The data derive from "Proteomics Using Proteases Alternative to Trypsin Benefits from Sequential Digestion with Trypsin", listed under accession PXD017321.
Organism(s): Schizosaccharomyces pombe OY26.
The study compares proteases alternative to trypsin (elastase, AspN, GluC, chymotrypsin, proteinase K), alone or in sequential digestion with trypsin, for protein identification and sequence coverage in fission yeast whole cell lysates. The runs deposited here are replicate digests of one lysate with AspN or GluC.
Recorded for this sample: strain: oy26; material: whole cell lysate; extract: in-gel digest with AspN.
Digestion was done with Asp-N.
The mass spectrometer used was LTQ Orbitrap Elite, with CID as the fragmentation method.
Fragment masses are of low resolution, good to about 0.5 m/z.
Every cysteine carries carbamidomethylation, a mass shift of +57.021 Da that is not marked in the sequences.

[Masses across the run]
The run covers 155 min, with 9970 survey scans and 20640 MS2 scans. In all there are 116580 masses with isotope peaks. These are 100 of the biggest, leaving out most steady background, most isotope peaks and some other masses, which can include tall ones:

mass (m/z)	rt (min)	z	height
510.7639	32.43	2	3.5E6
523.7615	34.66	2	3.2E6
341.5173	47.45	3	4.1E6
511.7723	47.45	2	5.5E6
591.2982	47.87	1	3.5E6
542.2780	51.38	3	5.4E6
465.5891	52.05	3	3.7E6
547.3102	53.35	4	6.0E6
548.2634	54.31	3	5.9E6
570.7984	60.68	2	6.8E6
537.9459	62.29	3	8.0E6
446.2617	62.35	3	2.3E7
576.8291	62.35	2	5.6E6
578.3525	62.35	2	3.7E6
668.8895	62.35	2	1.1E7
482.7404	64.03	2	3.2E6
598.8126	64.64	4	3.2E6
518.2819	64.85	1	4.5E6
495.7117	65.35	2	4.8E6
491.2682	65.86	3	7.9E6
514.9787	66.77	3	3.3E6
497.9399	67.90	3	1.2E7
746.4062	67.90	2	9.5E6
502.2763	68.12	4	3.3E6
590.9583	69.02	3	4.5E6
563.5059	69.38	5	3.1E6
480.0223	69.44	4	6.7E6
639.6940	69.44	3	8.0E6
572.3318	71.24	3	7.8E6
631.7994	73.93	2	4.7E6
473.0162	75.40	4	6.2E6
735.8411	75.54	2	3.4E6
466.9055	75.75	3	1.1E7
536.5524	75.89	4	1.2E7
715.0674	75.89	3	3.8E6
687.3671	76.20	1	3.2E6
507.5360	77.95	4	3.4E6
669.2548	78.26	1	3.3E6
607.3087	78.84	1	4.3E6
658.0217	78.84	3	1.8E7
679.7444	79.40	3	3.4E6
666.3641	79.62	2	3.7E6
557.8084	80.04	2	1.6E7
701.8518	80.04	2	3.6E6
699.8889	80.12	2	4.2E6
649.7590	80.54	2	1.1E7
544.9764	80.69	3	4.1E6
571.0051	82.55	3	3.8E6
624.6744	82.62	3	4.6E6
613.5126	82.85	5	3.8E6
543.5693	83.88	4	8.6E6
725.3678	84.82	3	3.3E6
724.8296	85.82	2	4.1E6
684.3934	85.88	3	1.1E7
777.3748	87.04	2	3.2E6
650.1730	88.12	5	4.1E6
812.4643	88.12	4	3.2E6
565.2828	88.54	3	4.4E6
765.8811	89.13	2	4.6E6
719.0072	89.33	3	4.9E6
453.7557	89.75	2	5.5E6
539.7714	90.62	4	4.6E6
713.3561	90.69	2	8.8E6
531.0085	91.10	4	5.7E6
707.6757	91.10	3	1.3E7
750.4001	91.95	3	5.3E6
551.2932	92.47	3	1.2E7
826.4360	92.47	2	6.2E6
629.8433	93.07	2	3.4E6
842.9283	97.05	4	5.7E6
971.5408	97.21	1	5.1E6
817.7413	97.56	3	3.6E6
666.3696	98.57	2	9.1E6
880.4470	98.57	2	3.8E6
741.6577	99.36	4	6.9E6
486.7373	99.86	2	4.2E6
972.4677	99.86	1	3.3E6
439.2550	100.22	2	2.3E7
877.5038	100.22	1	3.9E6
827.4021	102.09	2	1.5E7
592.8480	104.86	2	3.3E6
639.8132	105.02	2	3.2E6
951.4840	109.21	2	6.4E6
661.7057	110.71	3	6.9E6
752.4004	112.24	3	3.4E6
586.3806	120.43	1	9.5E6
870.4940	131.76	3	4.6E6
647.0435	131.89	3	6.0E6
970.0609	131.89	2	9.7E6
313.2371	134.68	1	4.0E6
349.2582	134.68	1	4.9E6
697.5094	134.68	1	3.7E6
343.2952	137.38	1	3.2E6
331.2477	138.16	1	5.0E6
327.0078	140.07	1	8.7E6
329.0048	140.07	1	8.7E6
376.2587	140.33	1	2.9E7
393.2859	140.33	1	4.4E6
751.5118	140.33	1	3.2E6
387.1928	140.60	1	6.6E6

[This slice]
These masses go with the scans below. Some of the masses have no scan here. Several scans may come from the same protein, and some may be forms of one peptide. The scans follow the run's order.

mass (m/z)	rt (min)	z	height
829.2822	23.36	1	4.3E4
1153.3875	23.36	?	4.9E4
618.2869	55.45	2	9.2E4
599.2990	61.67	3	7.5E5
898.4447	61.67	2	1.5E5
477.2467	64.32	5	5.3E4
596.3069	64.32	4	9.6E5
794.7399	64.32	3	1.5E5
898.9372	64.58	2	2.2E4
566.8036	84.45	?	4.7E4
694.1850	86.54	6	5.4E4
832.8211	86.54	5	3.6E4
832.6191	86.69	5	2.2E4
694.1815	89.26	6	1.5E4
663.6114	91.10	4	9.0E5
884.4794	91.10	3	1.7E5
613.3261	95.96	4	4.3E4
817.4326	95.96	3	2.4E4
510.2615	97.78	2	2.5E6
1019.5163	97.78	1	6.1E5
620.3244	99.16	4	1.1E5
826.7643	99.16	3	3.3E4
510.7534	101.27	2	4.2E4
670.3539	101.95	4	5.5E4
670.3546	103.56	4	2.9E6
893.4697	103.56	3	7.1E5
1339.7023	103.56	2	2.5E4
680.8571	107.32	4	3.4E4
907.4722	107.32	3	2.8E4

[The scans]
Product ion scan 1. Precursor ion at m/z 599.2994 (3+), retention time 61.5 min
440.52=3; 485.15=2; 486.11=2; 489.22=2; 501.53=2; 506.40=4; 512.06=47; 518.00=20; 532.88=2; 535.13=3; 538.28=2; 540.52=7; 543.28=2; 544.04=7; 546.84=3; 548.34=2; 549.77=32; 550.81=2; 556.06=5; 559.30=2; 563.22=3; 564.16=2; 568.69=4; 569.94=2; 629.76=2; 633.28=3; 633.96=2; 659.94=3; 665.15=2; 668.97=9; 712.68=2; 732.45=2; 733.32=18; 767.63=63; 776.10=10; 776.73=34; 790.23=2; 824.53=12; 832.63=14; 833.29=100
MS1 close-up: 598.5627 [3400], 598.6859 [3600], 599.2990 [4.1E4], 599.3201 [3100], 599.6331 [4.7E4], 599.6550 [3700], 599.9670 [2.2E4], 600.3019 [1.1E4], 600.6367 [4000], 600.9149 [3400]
Fragment assignments: 543.28 -> b5, 633.28 -> b12++, 668.97 -> b13++, 733.32 -> b14++, 518.00 -> b15+++, 833.29 -> b16++, 776.73 -> b15++ or y15++
Plausible peptides:
1. DKKNGAYTGENSAQSLI, very strong, 99%

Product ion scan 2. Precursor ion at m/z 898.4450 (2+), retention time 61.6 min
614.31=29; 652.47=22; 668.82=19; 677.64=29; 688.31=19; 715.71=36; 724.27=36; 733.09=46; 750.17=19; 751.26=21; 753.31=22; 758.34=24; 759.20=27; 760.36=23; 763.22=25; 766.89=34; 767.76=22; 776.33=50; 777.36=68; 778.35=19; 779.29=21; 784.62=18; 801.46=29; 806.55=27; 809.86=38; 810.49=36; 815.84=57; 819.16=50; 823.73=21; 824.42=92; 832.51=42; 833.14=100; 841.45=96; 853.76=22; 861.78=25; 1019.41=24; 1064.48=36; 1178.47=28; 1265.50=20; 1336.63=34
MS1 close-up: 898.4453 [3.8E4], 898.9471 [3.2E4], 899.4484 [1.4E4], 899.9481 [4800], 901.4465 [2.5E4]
Fragment assignments: 1019.41 -> y10, 614.31 -> b6, 777.36 -> b7, 1064.48 -> b10, 1178.47 -> b11, 1265.50 -> b12, 1336.63 -> b13, 668.82 -> b13++, 778.35 -> b7 isotope
Plausible peptides:
1. DKKNGAYTGENSAQSLI, very strong, 99%

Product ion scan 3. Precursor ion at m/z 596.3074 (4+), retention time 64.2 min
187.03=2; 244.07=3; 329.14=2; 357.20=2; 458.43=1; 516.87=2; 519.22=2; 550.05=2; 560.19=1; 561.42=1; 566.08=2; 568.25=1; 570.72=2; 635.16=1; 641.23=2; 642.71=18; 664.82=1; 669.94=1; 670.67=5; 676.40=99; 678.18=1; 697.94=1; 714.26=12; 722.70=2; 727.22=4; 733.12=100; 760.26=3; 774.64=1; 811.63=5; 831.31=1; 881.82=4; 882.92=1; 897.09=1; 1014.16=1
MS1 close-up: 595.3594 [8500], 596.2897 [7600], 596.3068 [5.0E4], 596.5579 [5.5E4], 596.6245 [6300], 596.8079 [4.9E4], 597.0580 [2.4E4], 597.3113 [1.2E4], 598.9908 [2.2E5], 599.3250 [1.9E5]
Fragment assignments: 881.82 -> y15++, 642.71 -> y16+++, 676.40 -> y17+++, 733.12 -> y19+++, 244.07 -> b3
Plausible peptides:
1. DAGITYTLTGHSERRTIFKES, strong, 90%

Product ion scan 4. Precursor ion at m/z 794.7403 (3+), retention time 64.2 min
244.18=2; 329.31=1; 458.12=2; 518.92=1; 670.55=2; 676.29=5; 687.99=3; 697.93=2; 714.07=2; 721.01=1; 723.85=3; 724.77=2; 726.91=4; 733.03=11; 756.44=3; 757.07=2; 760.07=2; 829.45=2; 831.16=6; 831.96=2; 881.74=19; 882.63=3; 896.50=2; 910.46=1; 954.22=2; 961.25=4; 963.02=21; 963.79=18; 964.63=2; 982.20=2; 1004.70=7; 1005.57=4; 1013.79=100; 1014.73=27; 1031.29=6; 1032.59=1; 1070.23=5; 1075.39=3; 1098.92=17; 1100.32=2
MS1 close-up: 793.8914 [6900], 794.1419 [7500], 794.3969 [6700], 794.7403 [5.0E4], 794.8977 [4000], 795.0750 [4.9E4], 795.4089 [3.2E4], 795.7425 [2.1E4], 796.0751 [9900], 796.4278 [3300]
The same neutral mass as scan 3, in a different charge state and at about the same time. Shared peaks include that scan's y15++, y17+++ and y19+++.
Fragment assignments: 723.85 -> y12++, 831.16 -> y14++, 881.74 -> y15++, 963.02 -> y16++, 1013.79 -> y17++, 676.29 -> y17+++, 1070.23 -> y18++, 1098.92 -> y19++, 733.03 -> y19+++, 954.22 -> y16-H2O++, 1004.70 -> y17-H2O++
Plausible peptides:
1. DAGITYTLTGHSERRTIFKES, strong, 90%

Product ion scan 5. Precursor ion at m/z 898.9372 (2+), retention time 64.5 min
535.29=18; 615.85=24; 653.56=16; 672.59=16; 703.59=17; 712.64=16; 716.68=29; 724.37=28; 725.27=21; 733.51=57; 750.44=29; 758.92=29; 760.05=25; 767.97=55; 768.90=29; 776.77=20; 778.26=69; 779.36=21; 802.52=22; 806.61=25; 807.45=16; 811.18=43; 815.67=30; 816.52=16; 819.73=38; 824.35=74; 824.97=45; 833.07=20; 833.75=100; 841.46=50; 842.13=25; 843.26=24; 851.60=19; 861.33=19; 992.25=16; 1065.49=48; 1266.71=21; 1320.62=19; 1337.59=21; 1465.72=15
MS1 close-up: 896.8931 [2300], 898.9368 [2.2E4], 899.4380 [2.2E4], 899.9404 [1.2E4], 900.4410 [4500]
Fragment assignments: 861.33 -> y8, 841.46 -> y16++, 778.26 -> b7, 1065.49 -> b10, 1266.71 -> b12, 1337.59 -> b13, 1465.72 -> b14, 733.51 -> b14++, 833.75 -> b16++, 1320.62 -> b13-NH3, 750.44 -> a7, 779.36 -> b7 isotope
Plausible peptides:
1. DKKN[+0.9840]GAYTGENSAQSLI, strong, 90%

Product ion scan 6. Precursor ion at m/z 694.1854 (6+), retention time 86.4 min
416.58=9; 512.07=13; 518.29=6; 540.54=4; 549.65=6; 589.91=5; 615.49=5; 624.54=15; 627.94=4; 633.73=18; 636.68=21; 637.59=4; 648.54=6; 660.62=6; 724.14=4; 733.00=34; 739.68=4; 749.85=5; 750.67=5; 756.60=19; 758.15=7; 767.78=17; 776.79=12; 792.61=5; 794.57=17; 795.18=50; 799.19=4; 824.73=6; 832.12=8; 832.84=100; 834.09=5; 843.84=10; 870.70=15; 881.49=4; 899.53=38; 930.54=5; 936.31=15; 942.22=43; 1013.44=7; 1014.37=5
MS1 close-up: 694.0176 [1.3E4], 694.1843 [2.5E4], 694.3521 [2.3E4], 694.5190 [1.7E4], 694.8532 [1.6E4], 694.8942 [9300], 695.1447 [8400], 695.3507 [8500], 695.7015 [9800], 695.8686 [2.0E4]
Fragment assignments: 881.49 -> y15++, 756.60 -> y20+++, 795.18 -> y21+++, 899.53 -> y24+++, 942.22 -> y25+++, 589.91 -> b11++, 633.73 -> b12++, 776.79 -> b15++, 733.00 -> b14++ or y19+++, 832.84 -> b16++ or y22+++
Plausible peptides:
1. DKKNGAYTGENSAQSLIDAGITYTLTGHSERRTIFKES with an M+1 precursor, strong, 85%

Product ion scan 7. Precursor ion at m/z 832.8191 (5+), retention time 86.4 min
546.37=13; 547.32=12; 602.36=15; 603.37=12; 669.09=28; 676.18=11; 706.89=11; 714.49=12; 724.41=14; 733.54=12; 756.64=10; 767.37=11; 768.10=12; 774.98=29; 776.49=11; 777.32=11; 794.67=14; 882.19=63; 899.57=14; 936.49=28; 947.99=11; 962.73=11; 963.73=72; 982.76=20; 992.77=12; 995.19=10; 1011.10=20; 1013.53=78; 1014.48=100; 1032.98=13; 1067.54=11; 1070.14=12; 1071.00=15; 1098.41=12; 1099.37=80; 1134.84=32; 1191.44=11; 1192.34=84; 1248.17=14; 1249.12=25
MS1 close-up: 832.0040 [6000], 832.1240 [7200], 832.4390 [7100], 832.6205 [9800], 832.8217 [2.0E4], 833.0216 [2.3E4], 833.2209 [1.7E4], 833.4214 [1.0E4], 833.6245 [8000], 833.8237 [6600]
Fragment assignments: 724.41 -> y6, 1013.53 -> y17++, 756.64 -> y20+++, 1248.17 -> y22++, 669.09 -> b13++, 776.49 -> b15++, 982.76 -> b19++, 1011.10 -> b20++, 1067.54 -> b21++
Plausible peptides:
1. DKKNGAYTGENSAQSLIDAGITYTLTGHSERRTIFKES with an M+1 precursor, very weak, 30%

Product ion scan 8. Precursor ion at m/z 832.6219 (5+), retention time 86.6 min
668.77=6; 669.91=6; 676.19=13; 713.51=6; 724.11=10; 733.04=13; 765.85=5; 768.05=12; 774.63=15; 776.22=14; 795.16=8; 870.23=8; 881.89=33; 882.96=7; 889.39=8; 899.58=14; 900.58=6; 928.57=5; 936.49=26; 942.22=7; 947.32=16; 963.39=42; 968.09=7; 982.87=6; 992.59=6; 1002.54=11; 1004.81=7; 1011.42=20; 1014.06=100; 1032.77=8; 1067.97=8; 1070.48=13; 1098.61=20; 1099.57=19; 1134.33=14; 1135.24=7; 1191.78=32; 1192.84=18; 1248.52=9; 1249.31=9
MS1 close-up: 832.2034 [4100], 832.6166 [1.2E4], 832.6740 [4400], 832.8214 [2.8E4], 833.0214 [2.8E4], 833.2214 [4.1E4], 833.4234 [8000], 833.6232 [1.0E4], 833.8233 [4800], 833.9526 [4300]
Against scan 4, the neutral mass is about 1776.87 Da heavier. Recurring here: that scan's y15++, y16++ and y19++.
Fragment assignments: 774.63 -> y13++, 881.89 -> y15++, 963.39 -> y16++, 1098.61 -> y19++, 1134.33 -> y20++, 1191.78 -> y21++, 870.23 -> y23+++, 1032.77 -> y28+++, 889.39 -> b17++, 947.32 -> b18++, 1011.42 -> b20++, 1067.97 -> b21++, 733.04 -> b14++ or y19+++, 1248.52 -> b12-NH3 or y22++
Plausible peptides:
1. DKKNGAYTGENSAQSLIDAGITYTLTGHSERRTIFKES, strong, 90%

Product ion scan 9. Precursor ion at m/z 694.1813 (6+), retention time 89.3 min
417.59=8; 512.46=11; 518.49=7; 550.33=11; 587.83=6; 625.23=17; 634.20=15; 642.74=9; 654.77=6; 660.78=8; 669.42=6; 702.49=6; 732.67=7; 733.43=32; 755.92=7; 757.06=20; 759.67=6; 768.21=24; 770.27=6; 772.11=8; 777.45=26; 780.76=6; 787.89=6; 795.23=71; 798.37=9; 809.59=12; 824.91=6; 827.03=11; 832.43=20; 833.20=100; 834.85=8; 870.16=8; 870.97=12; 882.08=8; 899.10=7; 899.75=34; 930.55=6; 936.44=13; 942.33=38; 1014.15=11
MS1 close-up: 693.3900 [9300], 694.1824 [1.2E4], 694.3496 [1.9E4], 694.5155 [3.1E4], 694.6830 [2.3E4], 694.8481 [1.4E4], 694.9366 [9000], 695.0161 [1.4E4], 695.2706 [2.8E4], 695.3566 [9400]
Fragment assignments: 795.23 -> y21+++, 870.16 -> y23+++, 936.44 -> b9, 634.20 -> b12++, 669.42 -> b13++, 733.43 -> b14++
Plausible peptides:
1. DKKN[+0.9840]GAYTGENSAQSLIDAGITYTLTGHSERRTIFKES, very weak, 25%
2. DKKNGAYTGEN[+0.9840]SAQSLIDAGITYTLTGHSERRTIFKES, very weak, 10%
3. DKKNGAYTGENSAQSLIDAGITYTLTGHSER[+0.9840]RTIFKES, very weak, 5%
4. DKKNGAYTGENSAQSLIDAGITYTLTGHSERR[+0.9840]TIFKES, very weak, 5%

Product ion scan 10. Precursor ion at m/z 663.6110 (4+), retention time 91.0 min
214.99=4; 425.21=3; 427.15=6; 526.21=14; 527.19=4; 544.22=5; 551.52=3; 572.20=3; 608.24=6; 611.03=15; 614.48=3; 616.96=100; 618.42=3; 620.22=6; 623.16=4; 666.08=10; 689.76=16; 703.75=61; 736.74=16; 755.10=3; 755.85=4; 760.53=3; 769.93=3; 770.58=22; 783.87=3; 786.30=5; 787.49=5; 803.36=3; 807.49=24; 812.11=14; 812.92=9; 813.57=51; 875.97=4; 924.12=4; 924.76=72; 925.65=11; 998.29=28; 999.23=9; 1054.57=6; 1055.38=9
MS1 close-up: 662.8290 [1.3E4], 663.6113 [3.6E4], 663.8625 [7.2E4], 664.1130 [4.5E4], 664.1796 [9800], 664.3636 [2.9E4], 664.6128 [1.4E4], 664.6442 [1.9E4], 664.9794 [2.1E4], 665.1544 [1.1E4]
Fragment assignments: 551.52 -> y9++, 689.76 -> y11++, 755.10 -> y12++, 812.11 -> y13++, 875.97 -> y14++, 924.76 -> y15++, 616.96 -> y15+++, 998.29 -> y16++, 666.08 -> y16+++, 1054.57 -> y17++, 703.75 -> y17+++, 736.74 -> y18+++, 770.58 -> y19+++, 813.57 -> y20+++, 214.99 -> b2, 544.22 -> b5, 427.15 -> b4-H2O, 526.21 -> b5-H2O, 611.03 -> y15-H2O+++ or y15-NH3+++, 807.49 -> y20-H2O+++ or y20-NH3+++, 527.19 -> b5-H2O isotope
Plausible peptides:
1. DVETVIFPQNMYLITTRQQVKK, very strong, 99%

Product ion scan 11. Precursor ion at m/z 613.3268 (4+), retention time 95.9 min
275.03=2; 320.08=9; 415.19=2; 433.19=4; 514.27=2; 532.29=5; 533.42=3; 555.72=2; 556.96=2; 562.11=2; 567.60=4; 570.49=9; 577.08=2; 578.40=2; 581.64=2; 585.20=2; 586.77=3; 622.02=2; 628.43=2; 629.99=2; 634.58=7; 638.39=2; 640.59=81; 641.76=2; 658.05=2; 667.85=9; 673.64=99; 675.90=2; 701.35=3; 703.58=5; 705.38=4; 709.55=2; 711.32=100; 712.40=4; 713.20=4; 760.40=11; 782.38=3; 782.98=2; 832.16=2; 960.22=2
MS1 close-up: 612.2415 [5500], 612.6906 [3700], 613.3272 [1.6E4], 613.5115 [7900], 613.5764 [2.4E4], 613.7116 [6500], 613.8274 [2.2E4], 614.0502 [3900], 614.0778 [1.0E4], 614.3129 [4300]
Fragment assignments: 703.58 -> y12++, 640.59 -> y18+++, 673.64 -> y19+++, 711.32 -> y20+++, 760.40 -> y21+++, 320.08 -> b3, 433.19 -> b4, 532.29 -> b5, 415.19 -> b4-H2O, 667.85 -> y19-NH3+++ or y19-H2O+++
Plausible peptides:
1. DGFLVGGASLKPEFHNIVNVHSL, strong, 90%

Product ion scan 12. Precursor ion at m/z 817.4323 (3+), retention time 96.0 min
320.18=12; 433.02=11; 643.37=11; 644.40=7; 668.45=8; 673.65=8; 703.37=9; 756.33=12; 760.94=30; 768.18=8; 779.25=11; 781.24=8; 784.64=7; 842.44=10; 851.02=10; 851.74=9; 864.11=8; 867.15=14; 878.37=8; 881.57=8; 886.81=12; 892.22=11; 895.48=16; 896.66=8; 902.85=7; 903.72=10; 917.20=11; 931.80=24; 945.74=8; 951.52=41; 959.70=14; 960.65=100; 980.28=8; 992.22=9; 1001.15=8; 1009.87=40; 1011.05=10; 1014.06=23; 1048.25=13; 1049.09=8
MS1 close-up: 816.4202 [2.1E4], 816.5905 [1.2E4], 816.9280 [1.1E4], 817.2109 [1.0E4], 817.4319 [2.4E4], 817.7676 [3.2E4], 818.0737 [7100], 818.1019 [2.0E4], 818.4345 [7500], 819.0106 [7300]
Same neutral mass as scan 11, at another charge and at about the same time. Shared peaks include scan 11's b3, b4, y12++ and y19+++.
Fragment assignments: 668.45 -> y6, 781.24 -> y7, 895.48 -> y8, 703.37 -> y12++, 902.85 -> y16++, 931.80 -> y17++, 1009.87 -> y19++, 673.65 -> y19+++, 779.25 -> y22+++, 320.18 -> b3, 433.02 -> b4, 917.20 -> b10, 892.22 -> b17++, 1048.25 -> b20++, 878.37 -> y8-NH3, 896.66 -> y8 isotope
Plausible peptides:
1. DGFLVGGASLKPEFHNIVNVHSL, very strong, 99%

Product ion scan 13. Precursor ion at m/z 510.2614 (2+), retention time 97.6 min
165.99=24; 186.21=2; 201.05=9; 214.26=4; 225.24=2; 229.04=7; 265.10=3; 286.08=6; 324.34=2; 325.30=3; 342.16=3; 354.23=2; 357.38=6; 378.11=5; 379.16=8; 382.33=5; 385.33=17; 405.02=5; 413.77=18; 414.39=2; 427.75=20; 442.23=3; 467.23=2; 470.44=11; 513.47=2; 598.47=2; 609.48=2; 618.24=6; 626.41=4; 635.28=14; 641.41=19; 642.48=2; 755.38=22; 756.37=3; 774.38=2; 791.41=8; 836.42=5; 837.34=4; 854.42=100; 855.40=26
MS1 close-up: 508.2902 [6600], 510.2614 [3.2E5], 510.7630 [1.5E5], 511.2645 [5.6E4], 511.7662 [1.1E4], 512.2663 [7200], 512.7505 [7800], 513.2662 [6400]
Fragment assignments: 165.99 -> y1, 265.10 -> y2, 379.16 -> y3, 635.28 -> y6, 791.41 -> y8, 229.04 -> b2, 286.08 -> b3, 385.33 -> b4, 442.23 -> b5, 641.41 -> b7, 755.38 -> b8, 854.42 -> b9, 618.24 -> y6-NH3, 774.38 -> y8-NH3, 836.42 -> b9-H2O, 201.05 -> a2, 642.48 -> b7 isotope, 756.37 -> b8 isotope, 855.40 -> b9 isotope
Plausible peptides:
1. DIGVGAQNVF, very strong, 99%

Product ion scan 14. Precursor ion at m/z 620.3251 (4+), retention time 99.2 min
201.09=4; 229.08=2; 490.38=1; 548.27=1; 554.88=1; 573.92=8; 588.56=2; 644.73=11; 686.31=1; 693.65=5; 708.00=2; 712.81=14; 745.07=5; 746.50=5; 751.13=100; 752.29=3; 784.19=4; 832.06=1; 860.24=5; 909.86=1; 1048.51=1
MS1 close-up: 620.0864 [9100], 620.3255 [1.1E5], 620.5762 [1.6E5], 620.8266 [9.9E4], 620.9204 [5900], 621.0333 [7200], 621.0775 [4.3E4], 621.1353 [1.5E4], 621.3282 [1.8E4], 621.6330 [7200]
Fragment assignments: 860.24 -> y16++, 644.73 -> y18+++, 693.65 -> y19+++, 712.81 -> y20+++, 229.08 -> b2, 548.27 -> b5
Plausible peptides:
1. DIDGFLVGGASLKPEFHNIVNVH, strong, 90%

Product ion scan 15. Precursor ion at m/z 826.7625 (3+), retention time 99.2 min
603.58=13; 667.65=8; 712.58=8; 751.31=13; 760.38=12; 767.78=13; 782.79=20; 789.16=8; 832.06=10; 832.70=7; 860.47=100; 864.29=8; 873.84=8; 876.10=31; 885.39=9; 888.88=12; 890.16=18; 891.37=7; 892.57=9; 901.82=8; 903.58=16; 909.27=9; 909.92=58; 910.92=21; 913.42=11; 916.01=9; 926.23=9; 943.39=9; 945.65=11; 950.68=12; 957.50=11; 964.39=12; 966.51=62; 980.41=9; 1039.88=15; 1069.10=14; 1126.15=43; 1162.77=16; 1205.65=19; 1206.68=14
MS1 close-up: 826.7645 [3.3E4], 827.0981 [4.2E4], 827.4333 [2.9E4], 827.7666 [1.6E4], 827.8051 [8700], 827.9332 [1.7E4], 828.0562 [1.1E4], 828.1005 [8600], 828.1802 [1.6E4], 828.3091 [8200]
Fragment assignments: 832.70 -> y7, 1205.65 -> y10, 603.58 -> y10++, 667.65 -> y11++, 767.78 -> y13++, 909.92 -> y17++, 966.51 -> y18++, 1039.88 -> y19++, 712.58 -> y20+++, 760.38 -> b7, 945.65 -> b10, 892.57 -> b17++, 1206.68 -> y10 isotope
Plausible peptides:
1. DIDGFLVGGASLKPEFHNIVNVH, strong, 90%

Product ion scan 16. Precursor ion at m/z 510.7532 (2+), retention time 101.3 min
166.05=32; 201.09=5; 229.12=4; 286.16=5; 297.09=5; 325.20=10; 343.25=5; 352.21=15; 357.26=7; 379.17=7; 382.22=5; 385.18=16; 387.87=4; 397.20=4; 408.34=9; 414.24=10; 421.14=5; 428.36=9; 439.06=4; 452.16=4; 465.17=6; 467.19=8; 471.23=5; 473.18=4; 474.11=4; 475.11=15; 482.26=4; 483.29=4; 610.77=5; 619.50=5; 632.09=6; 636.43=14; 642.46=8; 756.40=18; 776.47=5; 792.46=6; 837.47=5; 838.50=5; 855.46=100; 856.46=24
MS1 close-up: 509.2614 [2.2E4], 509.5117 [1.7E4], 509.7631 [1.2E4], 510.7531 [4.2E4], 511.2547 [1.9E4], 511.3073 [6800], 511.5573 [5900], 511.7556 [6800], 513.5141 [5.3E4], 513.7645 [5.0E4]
Compared with scan 13, the neutral mass is about 0.98 Da heavier. Shared peaks include that scan's b2, b3, b4, y1 and y3.
Fragment assignments: 166.05 -> y1, 379.17 -> y3, 636.43 -> y6, 792.46 -> y8, 229.12 -> b2, 286.16 -> b3, 385.18 -> b4, 642.46 -> b7, 756.40 -> b8, 855.46 -> b9, 837.47 -> b9-H2O, 838.50 -> b9-NH3, 201.09 -> a2, 357.26 -> a4, 414.24 -> a5, 856.46 -> b9 isotope
Plausible peptides:
1. DIGVGAQ[+0.9840]NVF, strong, 90%

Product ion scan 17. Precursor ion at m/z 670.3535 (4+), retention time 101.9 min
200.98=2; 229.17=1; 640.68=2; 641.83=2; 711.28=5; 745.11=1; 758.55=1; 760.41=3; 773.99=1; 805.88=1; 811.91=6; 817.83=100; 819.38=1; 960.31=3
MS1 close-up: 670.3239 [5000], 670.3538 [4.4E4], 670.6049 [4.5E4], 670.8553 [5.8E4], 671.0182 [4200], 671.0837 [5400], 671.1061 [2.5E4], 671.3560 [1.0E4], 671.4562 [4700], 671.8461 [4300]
Relative to scan 14, this peptide measures about 200.11 Da heavier. Recurring here: that scan's b2. Shifted by that mass, divided by the ion's charge: scan 14's y16++ to 960.31 (y18++ here), y18+++ to 711.28 (y20+++ here).
Fragment assignments: 960.31 -> y18++, 640.68 -> y18+++, 711.28 -> y20+++, 817.83 -> y23+++, 229.17 -> b2, 760.41 -> b7
Plausible peptides:
1. DIDGFLVGGASLKPEFHNIVNVHSL, weak, 60%

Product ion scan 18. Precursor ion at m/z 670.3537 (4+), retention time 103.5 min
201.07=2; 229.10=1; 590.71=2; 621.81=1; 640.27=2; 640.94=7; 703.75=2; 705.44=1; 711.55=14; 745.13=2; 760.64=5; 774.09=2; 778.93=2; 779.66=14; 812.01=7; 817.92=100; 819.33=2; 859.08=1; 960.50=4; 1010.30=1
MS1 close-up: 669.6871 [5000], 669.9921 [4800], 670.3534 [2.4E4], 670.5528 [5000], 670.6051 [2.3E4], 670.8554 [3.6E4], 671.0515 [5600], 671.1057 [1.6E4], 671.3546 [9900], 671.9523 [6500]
Against scan 14, the neutral mass is about 200.11 Da heavier. Recurring here: that scan's b2. Moved by the same mass, divided by the ion's charge: scan 14's y16++ to 960.50 (y18++ here), y18+++ to 711.55 (y20+++ here).
Fragment assignments: 960.50 -> y18++, 711.55 -> y20+++, 817.92 -> y23+++, 229.10 -> b2
Plausible peptides:
1. DIDGFLVGGASLKPEFHNIVNVHSL, strong, 90%

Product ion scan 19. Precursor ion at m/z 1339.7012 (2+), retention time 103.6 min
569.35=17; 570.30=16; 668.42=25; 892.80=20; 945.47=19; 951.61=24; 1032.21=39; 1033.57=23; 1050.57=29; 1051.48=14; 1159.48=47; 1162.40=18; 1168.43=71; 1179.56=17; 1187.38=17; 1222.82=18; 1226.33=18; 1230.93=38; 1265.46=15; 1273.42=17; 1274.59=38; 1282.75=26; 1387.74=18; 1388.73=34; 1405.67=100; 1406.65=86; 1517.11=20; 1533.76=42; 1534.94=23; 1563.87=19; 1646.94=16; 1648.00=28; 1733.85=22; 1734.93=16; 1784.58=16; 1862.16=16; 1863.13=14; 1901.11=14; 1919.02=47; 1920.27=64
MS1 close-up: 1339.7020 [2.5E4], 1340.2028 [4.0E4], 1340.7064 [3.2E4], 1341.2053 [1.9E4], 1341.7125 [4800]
Fragment assignments: 569.35 -> y5, 668.42 -> y6, 1179.56 -> y10, 1405.67 -> y12, 1533.76 -> y13, 1733.85 -> y15, 1862.16 -> y17, 1919.02 -> y18, 1168.43 -> y22++, 945.47 -> b10, 1230.93 -> b23++, 1274.59 -> b24++, 1387.74 -> y12-H2O, 1032.21 -> b11 or y9, 1162.40 -> b22++ or y10-NH3, 1273.42 -> b13 or y24-H2O++, 1646.94 -> y14 or b16, 1406.65 -> y12 isotope, 1534.94 -> y13 isotope, 1734.93 -> y15 isotope, 1863.13 -> y17 isotope
Plausible peptides:
1. DIDGFLVGGASLKPEFHNIVNVHSL, very strong, 99%

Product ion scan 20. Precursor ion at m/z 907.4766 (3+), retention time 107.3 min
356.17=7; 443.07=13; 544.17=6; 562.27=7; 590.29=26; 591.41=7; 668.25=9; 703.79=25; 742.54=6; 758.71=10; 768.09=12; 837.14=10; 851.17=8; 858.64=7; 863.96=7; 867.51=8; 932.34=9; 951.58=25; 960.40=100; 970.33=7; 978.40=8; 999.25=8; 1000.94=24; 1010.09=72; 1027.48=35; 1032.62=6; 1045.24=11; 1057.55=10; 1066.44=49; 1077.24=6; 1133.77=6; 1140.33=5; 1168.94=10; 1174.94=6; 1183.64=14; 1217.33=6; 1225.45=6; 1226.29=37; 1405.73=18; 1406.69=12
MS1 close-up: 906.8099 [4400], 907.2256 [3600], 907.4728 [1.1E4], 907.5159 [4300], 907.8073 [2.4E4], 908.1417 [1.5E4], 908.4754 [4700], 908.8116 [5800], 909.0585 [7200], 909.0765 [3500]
Against scan 12, this peptide measures about 270.13 Da heavier. Recurring here: scan 12's y6 and y12++. Moved by the same mass, divided by the ion's charge: scan 12's b3 to 590.29 (b5 here), b17++ to 1027.48 (b19++ here), y17++ to 1066.44 (y20++ here).
Fragment assignments: 356.17 -> y3, 668.25 -> y6, 1032.62 -> y9, 1405.73 -> y12, 703.79 -> y12++, 867.51 -> y15++, 960.40 -> y18++, 1066.44 -> y20++, 1225.45 -> y23++, 443.07 -> b4, 590.29 -> b5, 1027.48 -> b19++, 1133.77 -> b21++, 863.96 -> b24+++, 858.64 -> y15-H2O++, 562.27 -> a5, 1000.94 -> y19-H2O++ or y19-NH3++, 591.41 -> b5 isotope, 1406.69 -> y12 isotope
Plausible peptides:
1. [+42.0106]-DIDGFLVGGASLKPEFHNIVNVHSL, strong, 85%

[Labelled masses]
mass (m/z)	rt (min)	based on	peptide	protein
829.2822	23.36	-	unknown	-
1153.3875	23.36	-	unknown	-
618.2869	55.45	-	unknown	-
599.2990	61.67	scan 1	DKKNGAYTGENSAQSLI	tpi1
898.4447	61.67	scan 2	DKKNGAYTGENSAQSLI	tpi1
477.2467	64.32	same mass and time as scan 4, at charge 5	DAGITYTLTGHSERRTIFKES	tpi1
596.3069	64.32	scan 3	DAGITYTLTGHSERRTIFKES	tpi1
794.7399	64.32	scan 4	DAGITYTLTGHSERRTIFKES	tpi1
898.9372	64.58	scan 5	DKKN[+0.9840]GAYTGENSAQSLI	tpi1
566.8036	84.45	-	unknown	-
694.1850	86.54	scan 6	DKKNGAYTGENSAQSLIDAGITYTLTGHSERRTIFKES with an M+1 precursor	tpi1
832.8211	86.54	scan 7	DKKNGAYTGENSAQSLIDAGITYTLTGHSERRTIFKES with an M+1 precursor (only a guess)	tpi1, if the peptide is right
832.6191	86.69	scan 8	DKKNGAYTGENSAQSLIDAGITYTLTGHSERRTIFKES	tpi1
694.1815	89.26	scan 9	DKKN[+0.9840]GAYTGENSAQSLIDAGITYTLTGHSERRTIFKES (only a guess)	tpi1, if the peptide is right
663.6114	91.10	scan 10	DVETVIFPQNMYLITTRQQVKK	tpi1
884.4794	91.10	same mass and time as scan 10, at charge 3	DVETVIFPQNMYLITTRQQVKK	tpi1
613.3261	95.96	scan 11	DGFLVGGASLKPEFHNIVNVHSL	tpi1
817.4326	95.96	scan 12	DGFLVGGASLKPEFHNIVNVHSL	tpi1
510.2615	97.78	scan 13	DIGVGAQNVF	tpi1
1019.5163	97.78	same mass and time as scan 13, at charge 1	DIGVGAQNVF	tpi1
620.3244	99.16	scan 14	DIDGFLVGGASLKPEFHNIVNVH	tpi1
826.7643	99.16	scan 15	DIDGFLVGGASLKPEFHNIVNVH	tpi1
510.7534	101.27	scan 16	DIGVGAQ[+0.9840]NVF	tpi1
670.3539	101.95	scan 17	DIDGFLVGGASLKPEFHNIVNVHSL (uncertain)	tpi1, if the peptide is right
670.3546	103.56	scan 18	DIDGFLVGGASLKPEFHNIVNVHSL	tpi1
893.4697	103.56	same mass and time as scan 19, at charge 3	DIDGFLVGGASLKPEFHNIVNVHSL	tpi1
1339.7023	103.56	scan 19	DIDGFLVGGASLKPEFHNIVNVHSL	tpi1
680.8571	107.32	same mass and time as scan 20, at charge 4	[+42.0106]-DIDGFLVGGASLKPEFHNIVNVHSL	tpi1
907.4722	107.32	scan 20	[+42.0106]-DIDGFLVGGASLKPEFHNIVNVHSL	tpi1

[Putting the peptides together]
- Scans 1, 2, 3, 4, 5, 6, 8, 10, 11, 12, 13, 14, 15, 16, 18, 19 and 20: 8 peptides of Triosephosphate isomerase (tpi1, P07669). These scans cover residues 36-105 and 225-249 of its 249 residues. Scans 7, 9 and 17 may belong here too.